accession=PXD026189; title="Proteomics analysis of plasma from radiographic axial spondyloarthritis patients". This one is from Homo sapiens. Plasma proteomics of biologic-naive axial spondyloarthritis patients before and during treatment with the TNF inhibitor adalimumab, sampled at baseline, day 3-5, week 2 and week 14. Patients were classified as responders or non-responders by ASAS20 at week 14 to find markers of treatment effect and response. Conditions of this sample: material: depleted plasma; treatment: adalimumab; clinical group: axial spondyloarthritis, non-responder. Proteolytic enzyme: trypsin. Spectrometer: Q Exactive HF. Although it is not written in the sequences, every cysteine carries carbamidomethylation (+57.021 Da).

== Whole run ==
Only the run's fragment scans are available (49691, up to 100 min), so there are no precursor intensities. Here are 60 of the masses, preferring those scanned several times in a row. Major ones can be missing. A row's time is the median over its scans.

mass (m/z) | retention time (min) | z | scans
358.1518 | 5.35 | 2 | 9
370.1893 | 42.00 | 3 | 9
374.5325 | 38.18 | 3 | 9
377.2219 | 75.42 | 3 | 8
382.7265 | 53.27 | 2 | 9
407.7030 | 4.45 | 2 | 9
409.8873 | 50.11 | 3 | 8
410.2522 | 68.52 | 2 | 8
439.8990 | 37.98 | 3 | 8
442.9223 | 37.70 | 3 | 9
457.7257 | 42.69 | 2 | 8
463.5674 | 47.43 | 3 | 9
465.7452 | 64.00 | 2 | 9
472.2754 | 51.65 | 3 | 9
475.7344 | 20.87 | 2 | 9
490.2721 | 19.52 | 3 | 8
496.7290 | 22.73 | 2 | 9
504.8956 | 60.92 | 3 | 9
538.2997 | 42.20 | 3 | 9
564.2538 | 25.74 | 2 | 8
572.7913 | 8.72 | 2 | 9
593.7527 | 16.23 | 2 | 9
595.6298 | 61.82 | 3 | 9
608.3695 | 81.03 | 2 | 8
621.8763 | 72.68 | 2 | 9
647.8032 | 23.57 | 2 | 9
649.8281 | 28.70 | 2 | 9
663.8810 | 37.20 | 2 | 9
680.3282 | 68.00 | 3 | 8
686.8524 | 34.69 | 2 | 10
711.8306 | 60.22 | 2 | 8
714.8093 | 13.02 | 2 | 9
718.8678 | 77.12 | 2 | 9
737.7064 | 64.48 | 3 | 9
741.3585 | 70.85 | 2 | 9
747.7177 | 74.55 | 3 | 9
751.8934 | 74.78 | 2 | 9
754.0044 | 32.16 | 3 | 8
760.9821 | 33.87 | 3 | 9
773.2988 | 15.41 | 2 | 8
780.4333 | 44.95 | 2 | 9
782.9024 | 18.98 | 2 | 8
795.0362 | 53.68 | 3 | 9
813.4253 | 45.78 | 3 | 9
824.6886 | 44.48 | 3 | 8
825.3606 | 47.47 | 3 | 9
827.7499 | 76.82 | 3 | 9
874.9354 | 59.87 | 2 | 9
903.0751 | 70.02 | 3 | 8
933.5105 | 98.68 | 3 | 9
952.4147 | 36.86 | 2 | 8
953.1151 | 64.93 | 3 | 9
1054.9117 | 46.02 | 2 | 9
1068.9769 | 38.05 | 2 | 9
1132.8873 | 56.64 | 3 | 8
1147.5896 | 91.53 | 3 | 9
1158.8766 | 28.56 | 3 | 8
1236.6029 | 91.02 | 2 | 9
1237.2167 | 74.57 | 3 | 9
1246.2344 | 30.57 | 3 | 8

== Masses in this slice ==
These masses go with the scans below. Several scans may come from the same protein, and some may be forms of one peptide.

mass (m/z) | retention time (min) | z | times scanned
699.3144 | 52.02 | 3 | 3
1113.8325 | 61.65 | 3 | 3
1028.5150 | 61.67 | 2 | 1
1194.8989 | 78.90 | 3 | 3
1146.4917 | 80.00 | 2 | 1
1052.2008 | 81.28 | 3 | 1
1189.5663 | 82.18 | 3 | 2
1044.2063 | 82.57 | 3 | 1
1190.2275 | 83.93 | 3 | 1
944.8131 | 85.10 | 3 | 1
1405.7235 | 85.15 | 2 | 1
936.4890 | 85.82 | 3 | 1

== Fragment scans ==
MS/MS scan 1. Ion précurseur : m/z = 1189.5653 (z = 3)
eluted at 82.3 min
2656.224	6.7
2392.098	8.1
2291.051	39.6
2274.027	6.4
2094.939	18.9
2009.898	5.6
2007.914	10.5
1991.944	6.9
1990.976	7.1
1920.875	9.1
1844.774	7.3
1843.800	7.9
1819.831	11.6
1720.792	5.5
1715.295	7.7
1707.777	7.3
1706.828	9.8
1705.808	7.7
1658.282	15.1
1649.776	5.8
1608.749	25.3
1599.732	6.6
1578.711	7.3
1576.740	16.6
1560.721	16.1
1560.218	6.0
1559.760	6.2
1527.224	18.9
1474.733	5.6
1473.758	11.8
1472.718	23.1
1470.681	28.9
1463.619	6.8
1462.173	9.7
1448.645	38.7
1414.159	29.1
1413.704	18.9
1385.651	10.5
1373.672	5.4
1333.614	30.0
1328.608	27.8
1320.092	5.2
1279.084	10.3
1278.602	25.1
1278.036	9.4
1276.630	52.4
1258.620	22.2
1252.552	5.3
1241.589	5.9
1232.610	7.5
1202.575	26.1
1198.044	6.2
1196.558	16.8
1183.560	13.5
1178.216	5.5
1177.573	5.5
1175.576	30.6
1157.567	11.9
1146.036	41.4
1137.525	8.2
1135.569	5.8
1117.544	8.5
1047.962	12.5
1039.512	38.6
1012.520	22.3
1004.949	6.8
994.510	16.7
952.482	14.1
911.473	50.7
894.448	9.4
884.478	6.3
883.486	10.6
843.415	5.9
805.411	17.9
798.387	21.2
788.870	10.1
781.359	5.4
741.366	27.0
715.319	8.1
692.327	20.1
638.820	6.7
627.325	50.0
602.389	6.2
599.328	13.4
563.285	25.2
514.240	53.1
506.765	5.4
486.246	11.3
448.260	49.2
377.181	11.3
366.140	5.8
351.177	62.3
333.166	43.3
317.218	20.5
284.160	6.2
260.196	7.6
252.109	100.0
Call: HNVYINGITYTPVSSTNEKDMYSFLEDMGLK (confidence 99%)
Fragment assignments: b2 = 252.109, b3 = 351.177, b4 = 514.240, b11 = 1276.630, b8 = 911.473, b5 = 627.325, y4 = 448.260, b3-H2O = 333.166, y20^2+ = 1146.036, y20 = 2291.051, y12 = 1448.645, y9 = 1039.512, b10 = 1175.576, y11 = 1333.614, y26^2+ = 1470.681, y23^2+ = 1328.608, b6 = 741.366, y10 = 1202.575, y28^2+ = 1608.749, y5 = 563.285, b9 = 1012.520, b11-H2O = 1258.620, b7 = 798.387, y3 = 317.218, y6 = 692.327, y18 = 2094.939, y27^2+ = 1527.224, y7 = 805.411, y21^2+ = 1196.558, b9-H2O = 994.510, y13 = 1576.740, b27^2+ isotope = 1560.721, y29^2+ = 1658.282, y8 = 952.482, p-H2O^3+ = 1183.560, a5 = 599.328, y18^2+ = 1047.962, b10-H2O = 1157.567, y15 = 1819.831, a4 = 486.246, NVY internal = 377.181, y17 = 2007.914, y13^2+ = 788.870, y26-NH3^2+ = 1462.173, b8-NH3 = 894.448, y16 = 1920.875, b20^2+ = 1117.544, y20-NH3^2+ = 1137.525, y21 = 2392.098, y30^2+ = 1715.295, y2 = 260.196, b11^2+ = 638.820, y23 = 2656.224, y28-H2O^2+ = 1599.732, y20-NH3 = 2274.027, PVS internal = 284.160, b27^2+ = 1560.218, y29-NH3^2+ = 1649.776, b9^2+ = 506.765, b7-NH3 = 781.359, b12 = 1373.672, y23-NH3^2+ = 1320.092

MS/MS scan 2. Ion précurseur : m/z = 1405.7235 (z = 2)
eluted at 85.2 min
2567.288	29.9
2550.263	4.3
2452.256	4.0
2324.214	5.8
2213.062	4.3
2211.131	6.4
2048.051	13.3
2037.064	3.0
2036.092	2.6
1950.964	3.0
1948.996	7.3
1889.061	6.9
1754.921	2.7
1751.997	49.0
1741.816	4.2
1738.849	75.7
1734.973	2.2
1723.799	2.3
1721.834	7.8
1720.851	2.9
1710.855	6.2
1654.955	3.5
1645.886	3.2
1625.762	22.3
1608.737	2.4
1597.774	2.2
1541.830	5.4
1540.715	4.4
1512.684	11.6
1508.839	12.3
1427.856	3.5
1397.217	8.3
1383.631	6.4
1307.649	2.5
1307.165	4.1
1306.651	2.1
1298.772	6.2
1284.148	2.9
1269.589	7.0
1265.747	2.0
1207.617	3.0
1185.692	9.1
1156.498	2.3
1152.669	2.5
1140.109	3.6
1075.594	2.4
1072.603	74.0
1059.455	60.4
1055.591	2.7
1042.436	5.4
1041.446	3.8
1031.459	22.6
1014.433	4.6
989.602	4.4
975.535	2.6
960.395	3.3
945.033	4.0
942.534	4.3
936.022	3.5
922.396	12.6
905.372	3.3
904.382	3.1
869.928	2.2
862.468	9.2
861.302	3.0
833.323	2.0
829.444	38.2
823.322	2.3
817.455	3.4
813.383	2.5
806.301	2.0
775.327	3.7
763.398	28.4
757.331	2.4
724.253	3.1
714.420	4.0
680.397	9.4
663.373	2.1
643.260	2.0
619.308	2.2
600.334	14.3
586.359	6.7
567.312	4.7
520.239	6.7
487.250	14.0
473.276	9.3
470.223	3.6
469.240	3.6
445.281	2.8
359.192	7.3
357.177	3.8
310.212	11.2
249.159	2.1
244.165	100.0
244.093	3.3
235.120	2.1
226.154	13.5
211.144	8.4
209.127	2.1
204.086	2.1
Call: VVSMDENFHPLNELIPLVYIQDPK (confidence 99%)
Fragment assignments: y2 = 244.165, b15 = 1738.849, y9 = 1072.603, b9 = 1059.455, y15 = 1751.997, b22 = 2567.288, y6 = 763.398, a9 = 1031.459, b14 = 1625.762, y5 = 600.334, y4 = 487.250, y2-H2O = 226.154, b18 = 2048.051, b8 = 922.396, b13 = 1512.684, PLV internal = 310.212, PLNELI internal = 680.397, PLVY internal = 473.276, y7 = 862.468, y10 = 1185.692, PL internal = 211.144, p-NH3^2+ = 1397.217, b15-NH3 = 1721.834, b17 = 1948.996, y3 = 359.192, b11 = 1269.589, y16 = 1889.061, YIQD internal = 520.239, PLVYI internal = 586.359, b12 = 1383.631, b19 = 2211.131, a15 = 1710.855, y11 = 1298.772, b20 = 2324.214, b9-NH3 = 1042.436, PLNEL internal = 567.312, b22-NH3 = 2550.263, y12^2+ = 714.420, y16^2+ = 945.033, b21 = 2452.256, LNE internal = 357.177, b9-H2O = 1041.446, b7 = 775.327, y4-NH3 = 470.223, y4-H2O = 469.240, y19^2+ = 1140.109, y16-H2O^2+ = 936.022, y14 = 1654.955, EN internal = 244.093, b8-NH3 = 905.372, b8-H2O = 904.382, b22^2+ = 1284.148, b15-H2O = 1720.851, y9-NH3 = 1055.591, y17 = 2036.092, b14^2+ = 813.383, b14-NH3 = 1608.737, y18^2+ = 1075.594, b10 = 1156.498, a14 = 1597.774, y15-NH3 = 1734.973, b15^2+ = 869.928, y22^2+ = 1306.651, HP internal = 235.120

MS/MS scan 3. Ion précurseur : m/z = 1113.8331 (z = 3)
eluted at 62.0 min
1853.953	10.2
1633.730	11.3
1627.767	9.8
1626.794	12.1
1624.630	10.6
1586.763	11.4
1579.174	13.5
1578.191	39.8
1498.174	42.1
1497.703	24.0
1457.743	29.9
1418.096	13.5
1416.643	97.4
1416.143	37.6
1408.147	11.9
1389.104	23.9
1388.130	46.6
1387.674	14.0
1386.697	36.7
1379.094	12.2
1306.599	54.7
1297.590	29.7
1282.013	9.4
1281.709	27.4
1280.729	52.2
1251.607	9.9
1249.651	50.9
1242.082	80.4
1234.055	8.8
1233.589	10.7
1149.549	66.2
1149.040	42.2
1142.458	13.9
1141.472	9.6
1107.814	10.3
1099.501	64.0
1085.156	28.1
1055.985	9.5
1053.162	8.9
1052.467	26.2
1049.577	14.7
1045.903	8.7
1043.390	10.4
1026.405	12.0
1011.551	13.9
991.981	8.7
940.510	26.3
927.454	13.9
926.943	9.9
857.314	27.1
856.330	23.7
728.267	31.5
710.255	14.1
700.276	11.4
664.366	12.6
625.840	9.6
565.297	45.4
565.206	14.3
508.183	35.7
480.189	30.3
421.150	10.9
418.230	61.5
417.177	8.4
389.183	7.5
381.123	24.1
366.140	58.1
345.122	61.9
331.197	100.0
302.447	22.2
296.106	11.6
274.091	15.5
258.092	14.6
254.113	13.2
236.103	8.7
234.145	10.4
Call: SPCYGYQ(+0.98)WVSEEHEEAHHTAYLVFSPSK (confidence 99%)
Fragment assignments: y3 = 331.197, y24^2+ = 1416.643, y21^2+ = 1242.082, y20^2+ isotope = 1149.549, y19^2+ = 1099.501, b3 = 345.122, y4 = 418.230, y22^2+ = 1306.599, y11 = 1249.651, y23^2+ = 1388.130, y5 = 565.297, y20^2+ = 1149.040, y25^2+ = 1498.174, y26^2+ = 1578.191, y12 = 1386.697, b4 = 508.183, b6 = 728.267, a4 = 480.189, y13 = 1457.743, y22-H2O^2+ = 1297.590, b7 = 857.314, y8 = 940.510, y26^3+ = 1052.467, CYG internal = 381.123, PC internal = 258.092, b5 = 565.206, b6-H2O = 710.255, y9 = 1011.551, b9 = 1142.458, y6 = 664.366, b23-H2O^2+ = 1379.094, y24-NH3^2+ = 1408.147, a6 = 700.276, PCY internal = 421.150, b13 = 1624.630, y2 = 234.145, b8 = 1043.390, p-H2O^3+ = 1107.814, y16^2+ = 926.943, y18^2+ = 1055.985, b21^2+ = 1282.013, b17^2+ = 1045.903

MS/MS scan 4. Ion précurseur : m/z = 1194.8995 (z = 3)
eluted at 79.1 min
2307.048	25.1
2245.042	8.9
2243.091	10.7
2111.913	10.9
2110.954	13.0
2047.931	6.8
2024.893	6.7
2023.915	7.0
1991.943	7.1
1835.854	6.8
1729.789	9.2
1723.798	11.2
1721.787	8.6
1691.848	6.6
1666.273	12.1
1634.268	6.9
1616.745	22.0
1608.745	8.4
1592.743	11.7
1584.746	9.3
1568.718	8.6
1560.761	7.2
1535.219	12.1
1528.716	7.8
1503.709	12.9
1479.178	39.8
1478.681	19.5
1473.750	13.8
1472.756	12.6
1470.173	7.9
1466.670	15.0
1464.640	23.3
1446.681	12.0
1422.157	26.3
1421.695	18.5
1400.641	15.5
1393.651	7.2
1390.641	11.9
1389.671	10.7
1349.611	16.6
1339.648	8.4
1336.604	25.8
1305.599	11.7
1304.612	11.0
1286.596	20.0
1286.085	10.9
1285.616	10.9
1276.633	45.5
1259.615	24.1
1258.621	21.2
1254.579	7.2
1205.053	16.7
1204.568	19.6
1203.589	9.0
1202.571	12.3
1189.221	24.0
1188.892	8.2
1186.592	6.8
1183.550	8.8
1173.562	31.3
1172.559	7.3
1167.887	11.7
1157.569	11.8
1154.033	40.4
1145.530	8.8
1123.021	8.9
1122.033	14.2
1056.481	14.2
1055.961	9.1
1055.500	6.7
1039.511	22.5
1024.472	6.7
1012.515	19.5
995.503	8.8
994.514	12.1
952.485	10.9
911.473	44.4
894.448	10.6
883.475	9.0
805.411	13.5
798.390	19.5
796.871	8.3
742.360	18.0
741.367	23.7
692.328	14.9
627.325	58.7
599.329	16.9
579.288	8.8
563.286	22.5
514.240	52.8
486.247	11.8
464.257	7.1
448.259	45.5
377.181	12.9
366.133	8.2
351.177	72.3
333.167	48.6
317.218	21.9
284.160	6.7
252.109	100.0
Against scan 1, this peptide measures about 16.00 Da heavier. The peaks in common include that scan's y3, y4, y5, y6, y7, y8, y9 and y10. Shifted by that mass, divided by the ion's charge: scan 1's y11 to 1349.611, y12 to 1464.640, y13 to 1592.743, y13^2+ to 796.871, y17 to 2023.915.
Call: HNVYINGITYTPVSSTNEKDM(+15.99)YSFLEDMGLK (confidence 99%)
Fragment assignments: b2 = 252.109, b3 = 351.177, b5 = 627.325, b4 = 514.240, b3-H2O = 333.167, y4 = 448.259, b11 = 1276.633, b8 = 911.473, y20^2+ = 1154.033, y26^2+ isotope = 1479.178, p-CH4SO^3+ = 1173.562, y23^2+ = 1336.604, y20 = 2307.048, b11-NH3 = 1259.615, p-NH3^3+ = 1189.221, b6 = 741.367, y12 = 1464.640, y5 = 563.286, y9 = 1039.511, y28^2+ = 1616.745, y3 = 317.218, b11-H2O = 1258.621, y22^2+ isotope = 1286.596, b7 = 798.390, y26^2+ = 1478.681, b9 = 1012.515, a5 = 599.329, y11 = 1349.611, y12-CH4SO = 1400.641, y6 = 692.328, y20-CH4SO^2+ = 1122.033, b13 isotope = 1473.750, y7 = 805.411, NVY internal = 377.181, b13 = 1472.756, y10 = 1202.571, b9-H2O = 994.514, y27^2+ = 1535.219, y26-CH4SO^2+ = 1446.681, b10-H2O = 1157.569, a4 = 486.247, y13 = 1592.743, y23-CH4SO^2+ = 1304.612, y8 = 952.485, y11-CH4SO = 1285.616, y22^2+ = 1286.085, b8-NH3 = 894.448, y18^2+ = 1055.961, a8 = 883.475, b9-NH3 = 995.503, b10-H2O^2+ = 579.288, y14 = 1721.787, y13^2+ = 796.871, p-H2O^3+ = 1188.892, y26-NH3^2+ = 1470.173, y17 = 2023.915, PVS internal = 284.160

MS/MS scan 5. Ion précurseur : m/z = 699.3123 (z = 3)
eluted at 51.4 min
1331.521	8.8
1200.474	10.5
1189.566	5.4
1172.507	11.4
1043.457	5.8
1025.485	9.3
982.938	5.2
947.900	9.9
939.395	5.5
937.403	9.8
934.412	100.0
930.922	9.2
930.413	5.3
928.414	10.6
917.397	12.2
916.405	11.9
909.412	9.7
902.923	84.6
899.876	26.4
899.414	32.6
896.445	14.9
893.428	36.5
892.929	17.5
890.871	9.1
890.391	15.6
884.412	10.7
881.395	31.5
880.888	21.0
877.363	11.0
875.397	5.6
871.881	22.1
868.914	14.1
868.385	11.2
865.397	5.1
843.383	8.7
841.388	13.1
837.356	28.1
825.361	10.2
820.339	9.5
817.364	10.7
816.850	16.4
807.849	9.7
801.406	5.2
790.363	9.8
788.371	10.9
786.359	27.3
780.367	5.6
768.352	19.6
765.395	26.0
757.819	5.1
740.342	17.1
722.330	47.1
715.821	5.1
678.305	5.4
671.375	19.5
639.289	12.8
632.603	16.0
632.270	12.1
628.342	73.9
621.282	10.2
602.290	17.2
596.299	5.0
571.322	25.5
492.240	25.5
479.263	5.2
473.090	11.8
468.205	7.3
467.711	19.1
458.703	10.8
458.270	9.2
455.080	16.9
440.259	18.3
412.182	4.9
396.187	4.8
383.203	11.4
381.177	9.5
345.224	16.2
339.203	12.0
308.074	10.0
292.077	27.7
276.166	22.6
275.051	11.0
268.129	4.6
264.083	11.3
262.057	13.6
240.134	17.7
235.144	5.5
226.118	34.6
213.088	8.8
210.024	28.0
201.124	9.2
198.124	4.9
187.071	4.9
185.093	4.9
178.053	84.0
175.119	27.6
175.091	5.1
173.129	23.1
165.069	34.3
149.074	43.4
Call: MCPQLQQYEMHGPEGLR and a sodium ion in place of a proton (+21.982 Da), position not fixed by the fragments (confidence 90%)
Fragment assignments: y15^2+ = 902.923, y6 = 628.342, b2 = 292.077, y1 = 175.119, y7 = 765.395, y5 = 571.322, y3 = 345.224, y8 = 896.445, PQL internal = 339.203, y7^2+ = 383.203, a2 = 264.083, b7-H2O = 868.385, b9 = 1200.474, y13^2+ = 790.363, b10 = 1331.521, y16^2+ = 982.938

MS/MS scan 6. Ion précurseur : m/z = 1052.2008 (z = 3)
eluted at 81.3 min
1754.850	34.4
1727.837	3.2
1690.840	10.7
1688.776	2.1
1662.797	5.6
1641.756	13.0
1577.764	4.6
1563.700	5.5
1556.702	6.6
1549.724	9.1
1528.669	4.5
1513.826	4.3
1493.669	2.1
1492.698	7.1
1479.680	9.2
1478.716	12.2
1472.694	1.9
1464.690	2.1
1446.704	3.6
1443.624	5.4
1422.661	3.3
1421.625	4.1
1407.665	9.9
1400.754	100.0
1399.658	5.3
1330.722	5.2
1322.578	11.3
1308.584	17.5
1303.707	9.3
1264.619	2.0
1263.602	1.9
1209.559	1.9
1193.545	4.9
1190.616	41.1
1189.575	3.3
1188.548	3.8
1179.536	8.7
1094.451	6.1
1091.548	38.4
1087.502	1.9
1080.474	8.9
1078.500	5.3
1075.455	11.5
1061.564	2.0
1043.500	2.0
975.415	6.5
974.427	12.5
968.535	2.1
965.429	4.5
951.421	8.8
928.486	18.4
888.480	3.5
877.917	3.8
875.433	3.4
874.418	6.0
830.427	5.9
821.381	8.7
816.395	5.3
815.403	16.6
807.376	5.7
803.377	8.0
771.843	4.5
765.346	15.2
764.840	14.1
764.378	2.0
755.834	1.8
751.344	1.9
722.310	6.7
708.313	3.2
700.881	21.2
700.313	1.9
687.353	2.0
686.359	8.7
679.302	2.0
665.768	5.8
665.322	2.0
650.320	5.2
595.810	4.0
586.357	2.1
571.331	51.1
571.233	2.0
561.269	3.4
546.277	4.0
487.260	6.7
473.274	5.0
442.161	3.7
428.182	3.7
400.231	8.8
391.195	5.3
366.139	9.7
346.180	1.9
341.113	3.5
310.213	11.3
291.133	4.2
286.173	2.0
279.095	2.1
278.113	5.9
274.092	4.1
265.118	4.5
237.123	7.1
Call: VVSM(+15.99)DENFHPLNELIPLVYIQ(+0.98)DPKGNR (confidence 98%)
Fragment assignments: y12 = 1400.754, y5 = 571.331, y10 = 1190.616, y9 = 1091.548, b15 = 1754.850, y12^2+ = 700.881, y8 = 928.486, y7 = 815.403, b13^2+ isotope = 765.346, b13^2+ = 764.840, b14 = 1641.756, y25^2+ = 1478.716, b9 = 1075.455, PLV internal = 310.213, b15-CH4SO = 1690.840, y11 = 1303.707, b14^2+ = 821.381, y6 = 686.359, PLVY internal = 473.274, b14-CH4SO = 1577.764, b13 = 1528.669, y13 = 1513.826, y9^2+ = 546.277, y10^2+ = 595.810, b15^2+ = 877.917, PLVYI internal = 586.357, b3 = 286.173, b12^2+ = 700.313, y3 = 346.180, b13-H2O^2+ = 755.834

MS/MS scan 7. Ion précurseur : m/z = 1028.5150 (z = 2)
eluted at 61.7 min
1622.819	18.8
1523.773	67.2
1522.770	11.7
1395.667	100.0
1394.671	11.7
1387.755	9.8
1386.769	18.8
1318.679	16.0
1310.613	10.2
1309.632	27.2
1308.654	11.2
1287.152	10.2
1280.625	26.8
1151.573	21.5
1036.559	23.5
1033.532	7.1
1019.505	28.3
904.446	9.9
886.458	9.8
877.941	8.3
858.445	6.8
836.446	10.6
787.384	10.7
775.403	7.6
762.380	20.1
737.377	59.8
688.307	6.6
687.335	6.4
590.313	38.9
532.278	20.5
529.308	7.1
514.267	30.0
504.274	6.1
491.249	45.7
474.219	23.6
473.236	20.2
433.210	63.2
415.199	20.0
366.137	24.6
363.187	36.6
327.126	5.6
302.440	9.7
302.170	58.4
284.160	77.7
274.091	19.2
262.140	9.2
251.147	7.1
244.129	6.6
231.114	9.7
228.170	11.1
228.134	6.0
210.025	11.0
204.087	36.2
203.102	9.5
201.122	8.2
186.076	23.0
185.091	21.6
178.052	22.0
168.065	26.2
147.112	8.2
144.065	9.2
Call: TTVMVKN(+0.98)EDSLVFVQTDK selected as M+1 (confidence 90%)
Fragment assignments: y12 = 1395.667, b3-H2O = 284.160, y13 = 1523.773, b4 = 433.210, y6 = 737.377, b3 = 302.170, y4 = 491.249, y5 = 590.313, y3 = 363.187, b5-H2O = 514.267, p-NH3^2+ = 1019.505, y11 = 1280.625, y4-NH3 = 474.219, y9 = 1036.559, b2-H2O = 185.091, y10 = 1151.573, b5 = 532.278, y4-H2O = 473.236, y13^2+ = 762.380, b4-H2O = 415.199, y14 = 1622.819, b12 = 1318.679, VK internal = 228.170, y7 = 836.446, b8 = 904.446, VM internal = 231.114, b2 = 203.102, y2 = 262.140, y1 = 147.112, TV internal = 201.122, b7 = 775.403, y2-H2O = 244.129, VQ internal = 228.134

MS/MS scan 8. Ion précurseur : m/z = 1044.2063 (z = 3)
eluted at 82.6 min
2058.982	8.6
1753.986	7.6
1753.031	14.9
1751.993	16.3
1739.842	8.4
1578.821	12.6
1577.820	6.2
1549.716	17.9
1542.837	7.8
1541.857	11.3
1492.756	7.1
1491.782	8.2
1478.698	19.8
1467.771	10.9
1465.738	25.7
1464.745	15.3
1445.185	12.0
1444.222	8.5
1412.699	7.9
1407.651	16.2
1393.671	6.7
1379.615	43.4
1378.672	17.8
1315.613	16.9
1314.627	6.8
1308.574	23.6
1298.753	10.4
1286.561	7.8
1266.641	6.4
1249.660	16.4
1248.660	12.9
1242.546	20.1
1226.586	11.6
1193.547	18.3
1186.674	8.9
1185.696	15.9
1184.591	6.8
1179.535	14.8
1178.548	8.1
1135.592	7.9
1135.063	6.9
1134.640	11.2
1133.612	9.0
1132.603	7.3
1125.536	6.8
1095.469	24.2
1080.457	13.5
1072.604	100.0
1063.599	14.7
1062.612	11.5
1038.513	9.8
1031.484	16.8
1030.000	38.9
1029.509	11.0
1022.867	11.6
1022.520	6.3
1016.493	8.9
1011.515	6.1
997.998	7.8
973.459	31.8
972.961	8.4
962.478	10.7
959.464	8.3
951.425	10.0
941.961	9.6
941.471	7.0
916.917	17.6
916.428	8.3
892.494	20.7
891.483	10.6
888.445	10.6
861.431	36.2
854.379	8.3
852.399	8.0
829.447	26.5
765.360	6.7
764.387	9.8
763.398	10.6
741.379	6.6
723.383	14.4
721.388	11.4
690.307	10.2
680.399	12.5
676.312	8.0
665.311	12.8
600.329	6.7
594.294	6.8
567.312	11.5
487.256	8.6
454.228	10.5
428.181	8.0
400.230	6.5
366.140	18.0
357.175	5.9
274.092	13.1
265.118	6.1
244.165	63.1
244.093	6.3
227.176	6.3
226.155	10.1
Relative to scan 2, the neutral mass is about 320.16 Da heavier. Recurring here: that scan's y2, y4, y5, y6, y9, y10, y11 and y15. Moved by the same mass, divided by the ion's charge: that scan's b7 to 1095.469 (b9 here), b8 to 1242.546 (b10 here), b9 to 1379.615 (b11 here), b14^2+ to 973.459 (b16^2+ here), b15 to 2058.982 (b17 here).
Call: FRVVSM(+15.99)DEN(+0.98)FHPLNELIPLVYIQDPK (confidence 90%)
Fragment assignments: y9 = 1072.604, y2 = 244.165, b11 = 1379.615, b17^2+ = 1030.000, b16^2+ = 973.459, b9 = 1095.469, b10 = 1242.546, b15^2+ = 916.917, b11-CH4SO = 1315.613, b9-CH4SO = 1031.484, y15 = 1751.993, y10 = 1185.696, PLNELI internal = 680.399, p-CH4SO^3+ = 1022.867, PLNEL internal = 567.312, y13 = 1541.857, y6 = 763.398, PLNE internal = 454.228, y11 = 1298.753, b11^2+ = 690.307, y2-H2O = 226.155, p-NH3^3+ = 1038.513, b17 = 2058.982, y4 = 487.256, b24^2+ = 1444.222, b10-CH4SO = 1178.548, b14^2+ = 852.399, b25^2+ = 1492.756, b19^2+ = 1135.063, b20^2+ = 1184.591, y5 = 600.329, LNE internal = 357.175

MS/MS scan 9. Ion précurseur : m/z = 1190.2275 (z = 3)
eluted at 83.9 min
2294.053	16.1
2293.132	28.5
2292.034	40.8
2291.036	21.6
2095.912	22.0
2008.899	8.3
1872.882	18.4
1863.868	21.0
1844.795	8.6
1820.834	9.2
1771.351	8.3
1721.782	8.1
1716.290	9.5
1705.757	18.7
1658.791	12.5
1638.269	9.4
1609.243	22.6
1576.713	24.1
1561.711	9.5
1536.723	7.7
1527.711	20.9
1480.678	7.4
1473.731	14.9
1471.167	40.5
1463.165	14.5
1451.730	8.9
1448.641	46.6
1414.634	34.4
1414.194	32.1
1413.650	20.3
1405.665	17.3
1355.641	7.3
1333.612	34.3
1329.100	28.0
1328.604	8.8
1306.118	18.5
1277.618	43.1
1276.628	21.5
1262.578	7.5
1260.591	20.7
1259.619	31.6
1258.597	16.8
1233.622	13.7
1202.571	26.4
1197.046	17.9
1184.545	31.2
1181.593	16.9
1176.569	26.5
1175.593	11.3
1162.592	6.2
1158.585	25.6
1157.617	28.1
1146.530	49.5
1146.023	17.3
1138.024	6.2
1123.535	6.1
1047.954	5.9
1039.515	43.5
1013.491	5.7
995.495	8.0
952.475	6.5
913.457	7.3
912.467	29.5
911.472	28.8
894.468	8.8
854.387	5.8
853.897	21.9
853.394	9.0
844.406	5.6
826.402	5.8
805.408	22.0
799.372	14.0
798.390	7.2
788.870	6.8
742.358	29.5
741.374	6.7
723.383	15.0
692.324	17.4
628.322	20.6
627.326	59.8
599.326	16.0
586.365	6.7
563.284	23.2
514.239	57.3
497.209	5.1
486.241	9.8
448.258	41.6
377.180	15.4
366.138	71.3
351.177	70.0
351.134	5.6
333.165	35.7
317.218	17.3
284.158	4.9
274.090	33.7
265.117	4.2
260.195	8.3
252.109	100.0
Relative to scan 1, this peptide measures about 1.99 Da heavier. Recurring here: scan 1's y7, y8, y9, y10, y11, y12, y13 and y13^2+. Shifted by that mass, divided by the ion's charge: scan 1's y30^2+ to 1716.290.
Call: HNVYIN(+0.98)GITYTPVSSTN(+0.98)EKDMYSFLEDMGLK (confidence 95%)
Fragment assignments: b2 = 252.109, b3 = 351.177, b5 = 627.326, b4 = 514.239, y20^2+ = 1146.530, y12 = 1448.641, y9 = 1039.515, b11 = 1277.618, y4 = 448.258, y20 = 2292.034, b3-H2O = 333.165, y11 = 1333.612, b11-H2O = 1259.619, p-NH3^3+ = 1184.545, b6 = 742.358, b8 = 912.467, y23^2+ = 1329.100, b10 = 1176.569, y10 = 1202.571, y13 = 1576.713, y5 = 563.284, y7 = 805.408, y18 = 2095.912, b17 = 1863.868, b11-NH3 = 1260.591, y14 = 1705.757, y21^2+ = 1197.046, y6 = 692.324, y3 = 317.218, a5 = 599.326, NVY internal = 377.180, b13 = 1473.731, y26-NH3^2+ = 1463.165, b7 = 799.372, y30^2+ = 1716.290, y14^2+ = 853.394, y17 = 2008.899, y2 = 260.195, b9-H2O = 995.495, y13^2+ = 788.870, y8 = 952.475, y20-NH3^2+ = 1138.024, b9 = 1013.491, b4-NH3 = 497.209, PVS internal = 284.158, TY internal = 265.117

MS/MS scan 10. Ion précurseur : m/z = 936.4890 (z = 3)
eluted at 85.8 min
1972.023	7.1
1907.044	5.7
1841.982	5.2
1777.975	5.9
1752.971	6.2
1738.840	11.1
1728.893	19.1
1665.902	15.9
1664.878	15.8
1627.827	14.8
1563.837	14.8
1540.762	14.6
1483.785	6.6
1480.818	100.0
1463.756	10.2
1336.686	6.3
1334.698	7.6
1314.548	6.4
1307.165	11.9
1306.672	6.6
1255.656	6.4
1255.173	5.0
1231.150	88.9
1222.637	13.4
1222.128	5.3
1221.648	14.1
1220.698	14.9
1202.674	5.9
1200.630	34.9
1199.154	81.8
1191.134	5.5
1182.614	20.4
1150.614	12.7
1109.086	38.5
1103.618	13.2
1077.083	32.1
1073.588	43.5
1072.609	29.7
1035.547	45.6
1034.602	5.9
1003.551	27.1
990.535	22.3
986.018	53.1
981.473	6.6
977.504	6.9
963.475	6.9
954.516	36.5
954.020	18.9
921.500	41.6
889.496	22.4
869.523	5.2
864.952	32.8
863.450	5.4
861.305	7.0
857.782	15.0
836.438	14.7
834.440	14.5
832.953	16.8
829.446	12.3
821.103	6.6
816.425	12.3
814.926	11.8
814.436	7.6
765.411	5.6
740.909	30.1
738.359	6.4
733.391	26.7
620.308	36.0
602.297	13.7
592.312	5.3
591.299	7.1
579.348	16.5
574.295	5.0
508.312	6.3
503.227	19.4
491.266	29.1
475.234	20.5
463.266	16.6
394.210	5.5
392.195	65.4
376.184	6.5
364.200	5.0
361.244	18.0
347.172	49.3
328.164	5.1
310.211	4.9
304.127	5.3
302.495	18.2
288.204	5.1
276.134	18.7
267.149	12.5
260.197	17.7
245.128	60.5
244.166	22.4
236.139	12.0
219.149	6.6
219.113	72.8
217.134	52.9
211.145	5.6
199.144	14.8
Call: AFQPFFVELTM(+15.99)PYSVIRGEAFTLK (confidence 99%)
Fragment assignments: y13 = 1480.818, y21^2+ = 1231.150, b2 = 219.113, PFF internal = 392.195, y17^2+ = 986.018, b3 = 347.172, y18^2+ = 1035.547, y8 = 921.500, y19^2+ = 1109.086, y17-CH4SO^2+ isotope = 954.516, PFFVE internal = 620.308, y15^2+ = 864.952, y19-CH4SO^2+ = 1077.083, y13^2+ = 740.909, PFFV internal = 491.266, y18-CH4SO^2+ = 1003.551, PFFVEL internal = 733.391, y20^2+ = 1182.614, y15 = 1728.893, y17-CH4SO^2+ = 954.020, y3 = 361.244, y2 = 260.197, y15-CH4SO^2+ = 832.953, y5 = 579.348, y11 = 1220.698, y14 = 1627.827, y21-NH3^2+ = 1222.637, y20-CH4SO^2+ = 1150.614, y14^2+ = 814.436, b5 = 591.299, y17-NH3^2+ = 977.504, y21^3+ = 821.103, FVE internal = 376.184, b6 = 738.359, y4 = 508.312, y11-H2O = 1202.674, y16-CH4SO = 1777.975, y9 = 1034.602, y7 = 765.411, FFV internal = 394.210, y21-H2O^2+ = 1222.128, y16 = 1841.982

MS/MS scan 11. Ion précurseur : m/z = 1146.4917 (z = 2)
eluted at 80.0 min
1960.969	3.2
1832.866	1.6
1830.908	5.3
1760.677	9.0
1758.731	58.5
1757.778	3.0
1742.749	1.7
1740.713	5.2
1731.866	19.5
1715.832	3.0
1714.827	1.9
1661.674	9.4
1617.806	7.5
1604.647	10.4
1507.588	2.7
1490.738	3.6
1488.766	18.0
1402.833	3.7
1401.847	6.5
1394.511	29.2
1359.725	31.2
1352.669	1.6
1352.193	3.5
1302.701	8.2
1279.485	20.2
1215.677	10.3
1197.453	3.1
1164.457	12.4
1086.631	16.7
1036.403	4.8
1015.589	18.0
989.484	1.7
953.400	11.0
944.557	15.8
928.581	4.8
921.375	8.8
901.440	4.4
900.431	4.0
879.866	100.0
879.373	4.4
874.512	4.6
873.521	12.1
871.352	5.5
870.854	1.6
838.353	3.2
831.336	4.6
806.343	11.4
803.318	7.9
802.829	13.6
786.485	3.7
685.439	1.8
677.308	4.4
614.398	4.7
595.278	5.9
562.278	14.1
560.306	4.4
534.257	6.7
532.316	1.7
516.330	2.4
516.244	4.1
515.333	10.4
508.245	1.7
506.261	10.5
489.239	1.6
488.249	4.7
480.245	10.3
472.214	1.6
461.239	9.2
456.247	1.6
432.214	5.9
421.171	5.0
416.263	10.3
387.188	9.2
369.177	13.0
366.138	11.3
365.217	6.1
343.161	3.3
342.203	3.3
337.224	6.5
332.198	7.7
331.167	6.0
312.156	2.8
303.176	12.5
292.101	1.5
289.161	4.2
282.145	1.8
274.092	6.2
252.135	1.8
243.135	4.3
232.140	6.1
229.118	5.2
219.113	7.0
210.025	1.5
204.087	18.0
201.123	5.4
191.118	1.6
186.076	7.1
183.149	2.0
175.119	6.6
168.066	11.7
Call: DLTGFPGPLN(+0.98)DQDN(+0.98)EDCINR (confidence 99%)
Fragment assignments: y15^2+ = 879.866, y15 = 1758.731, y11 = 1394.511, y10 = 1279.485, y4 = 562.278, y13^2+ = 802.829, b4-H2O = 369.177, y9 = 1164.457, y6 = 806.343, y16^2+ = 953.400, a5 = 506.261, y13 = 1604.647, PGPLN(+0.98) internal = 480.245, y14 = 1661.674, b4 = 387.188, y7 = 921.375, b5 = 534.257, y1 = 175.119, PGPL internal = 365.217, y15-NH3^2+ = 871.352, a2 = 201.123, y15-H2O = 1740.713, b2 = 229.118, y8 = 1036.403, y14^2+ = 831.336, y5 = 677.308, y2 = 289.161, b5-H2O = 516.244, b3-H2O = 312.156, y12 = 1507.588, PGP internal = 252.135, y15-H2O^2+ = 870.854

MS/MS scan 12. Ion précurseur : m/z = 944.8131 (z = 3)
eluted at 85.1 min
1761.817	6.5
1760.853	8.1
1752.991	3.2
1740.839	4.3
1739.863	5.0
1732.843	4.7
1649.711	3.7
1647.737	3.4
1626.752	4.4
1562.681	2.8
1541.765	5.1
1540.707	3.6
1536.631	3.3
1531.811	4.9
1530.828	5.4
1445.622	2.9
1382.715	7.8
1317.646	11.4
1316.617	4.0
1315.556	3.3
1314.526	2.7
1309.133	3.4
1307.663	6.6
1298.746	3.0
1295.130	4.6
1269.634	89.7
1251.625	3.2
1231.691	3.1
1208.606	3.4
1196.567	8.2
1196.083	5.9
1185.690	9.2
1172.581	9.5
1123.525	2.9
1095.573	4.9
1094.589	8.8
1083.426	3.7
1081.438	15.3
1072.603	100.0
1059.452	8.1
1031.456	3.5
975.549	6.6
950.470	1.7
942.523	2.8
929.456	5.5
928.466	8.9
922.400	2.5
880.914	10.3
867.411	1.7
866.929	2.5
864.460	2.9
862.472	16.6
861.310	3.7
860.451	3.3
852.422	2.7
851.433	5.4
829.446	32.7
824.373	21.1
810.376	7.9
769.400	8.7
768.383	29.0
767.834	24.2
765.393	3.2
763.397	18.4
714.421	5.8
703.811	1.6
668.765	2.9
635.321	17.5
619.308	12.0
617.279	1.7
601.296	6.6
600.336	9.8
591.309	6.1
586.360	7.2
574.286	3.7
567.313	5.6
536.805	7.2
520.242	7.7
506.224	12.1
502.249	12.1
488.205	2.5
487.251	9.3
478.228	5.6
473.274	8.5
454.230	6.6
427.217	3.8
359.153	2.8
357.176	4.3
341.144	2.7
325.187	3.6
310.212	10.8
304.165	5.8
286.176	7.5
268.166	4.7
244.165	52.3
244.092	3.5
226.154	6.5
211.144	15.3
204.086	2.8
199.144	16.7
Against scan 2, the neutral mass is about 21.99 Da heavier. Shared peaks include that scan's b9, y2, y4, y5, y6, y7, y9 and y10. Moved by the same mass, divided by the ion's charge: that scan's b14 to 1647.737, b14^2+ to 824.373, b15 to 1760.853, b15^2+ to 880.914, b22^2+ to 1295.130.
Call: VVSMDENFHPLNELIPLVYIQDPK, carrying a sodium ion in place of a proton (+21.982 Da) at an undetermined site (confidence 90%)
Fragment assignments: y9 = 1072.603, y2 = 244.165, b13^2+ = 767.834, b14^2+ = 824.373, y6 = 763.397, b2 = 199.144, y7 = 862.472, y22^2+ = 1317.646, PLV internal = 310.212, b15^2+ = 880.914, y5 = 600.336, y4 = 487.251, y10 = 1185.690, PLVY internal = 473.274, b9 = 1059.452, b15 = 1760.853, YIQD internal = 520.242, b3 = 286.176, PLVYI internal = 586.360, y9^2+ = 536.805, y8 = 975.549, IQDP internal = 454.230, y2-H2O = 226.154, PLVYIQ internal = 714.421, b16^2+ = 929.456, a15 = 1732.843, b3-H2O = 268.166, b22^2+ = 1295.130, IQD internal = 357.176, PLN internal = 325.187, a9 = 1031.456, y20^2+ = 1208.606, y22-NH3^2+ = 1309.133, b14 = 1647.737, QDP internal = 341.144, b8 = 922.400

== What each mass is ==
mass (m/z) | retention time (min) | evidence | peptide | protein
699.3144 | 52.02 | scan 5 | MCPQLQQYEMHGPEGLR with a sodium ion in place of a proton (+21.982 Da); the site is not settled | A2M
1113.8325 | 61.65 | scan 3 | SPCYGYQ(+0.98)WVSEEHEEAHHTAYLVFSPSK | A2M
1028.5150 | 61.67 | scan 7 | TTVMVKN(+0.98)EDSLVFVQTDK selected as M+1 | A2M
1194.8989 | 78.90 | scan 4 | HNVYINGITYTPVSSTNEKDM(+15.99)YSFLEDMGLK | A2M
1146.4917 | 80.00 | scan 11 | DLTGFPGPLN(+0.98)DQDN(+0.98)EDCINR | A2M
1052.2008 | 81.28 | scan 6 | VVSM(+15.99)DENFHPLNELIPLVYIQ(+0.98)DPKGNR | A2M
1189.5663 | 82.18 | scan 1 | HNVYINGITYTPVSSTNEKDMYSFLEDMGLK | A2M
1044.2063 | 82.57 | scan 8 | FRVVSM(+15.99)DEN(+0.98)FHPLNELIPLVYIQDPK | A2M
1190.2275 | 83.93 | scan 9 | HNVYIN(+0.98)GITYTPVSSTN(+0.98)EKDMYSFLEDMGLK | A2M
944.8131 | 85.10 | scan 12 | VVSMDENFHPLNELIPLVYIQDPK with a sodium ion in place of a proton (+21.982 Da) (unlocalised) | A2M
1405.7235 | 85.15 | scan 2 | VVSMDENFHPLNELIPLVYIQDPK | A2M
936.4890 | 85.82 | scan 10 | AFQPFFVELTM(+15.99)PYSVIRGEAFTLK | A2M

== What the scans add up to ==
- Scans 1, 2, 3, 4, 5, 6, 7, 8, 9, 10, 11 and 12: 9 peptides of Alpha-2-macroglobulin (A2M, P01023). These scans cover residues 118-135, 146-174, 429-456, 626-676, 688-704 and 788-811 of its 1474 residues.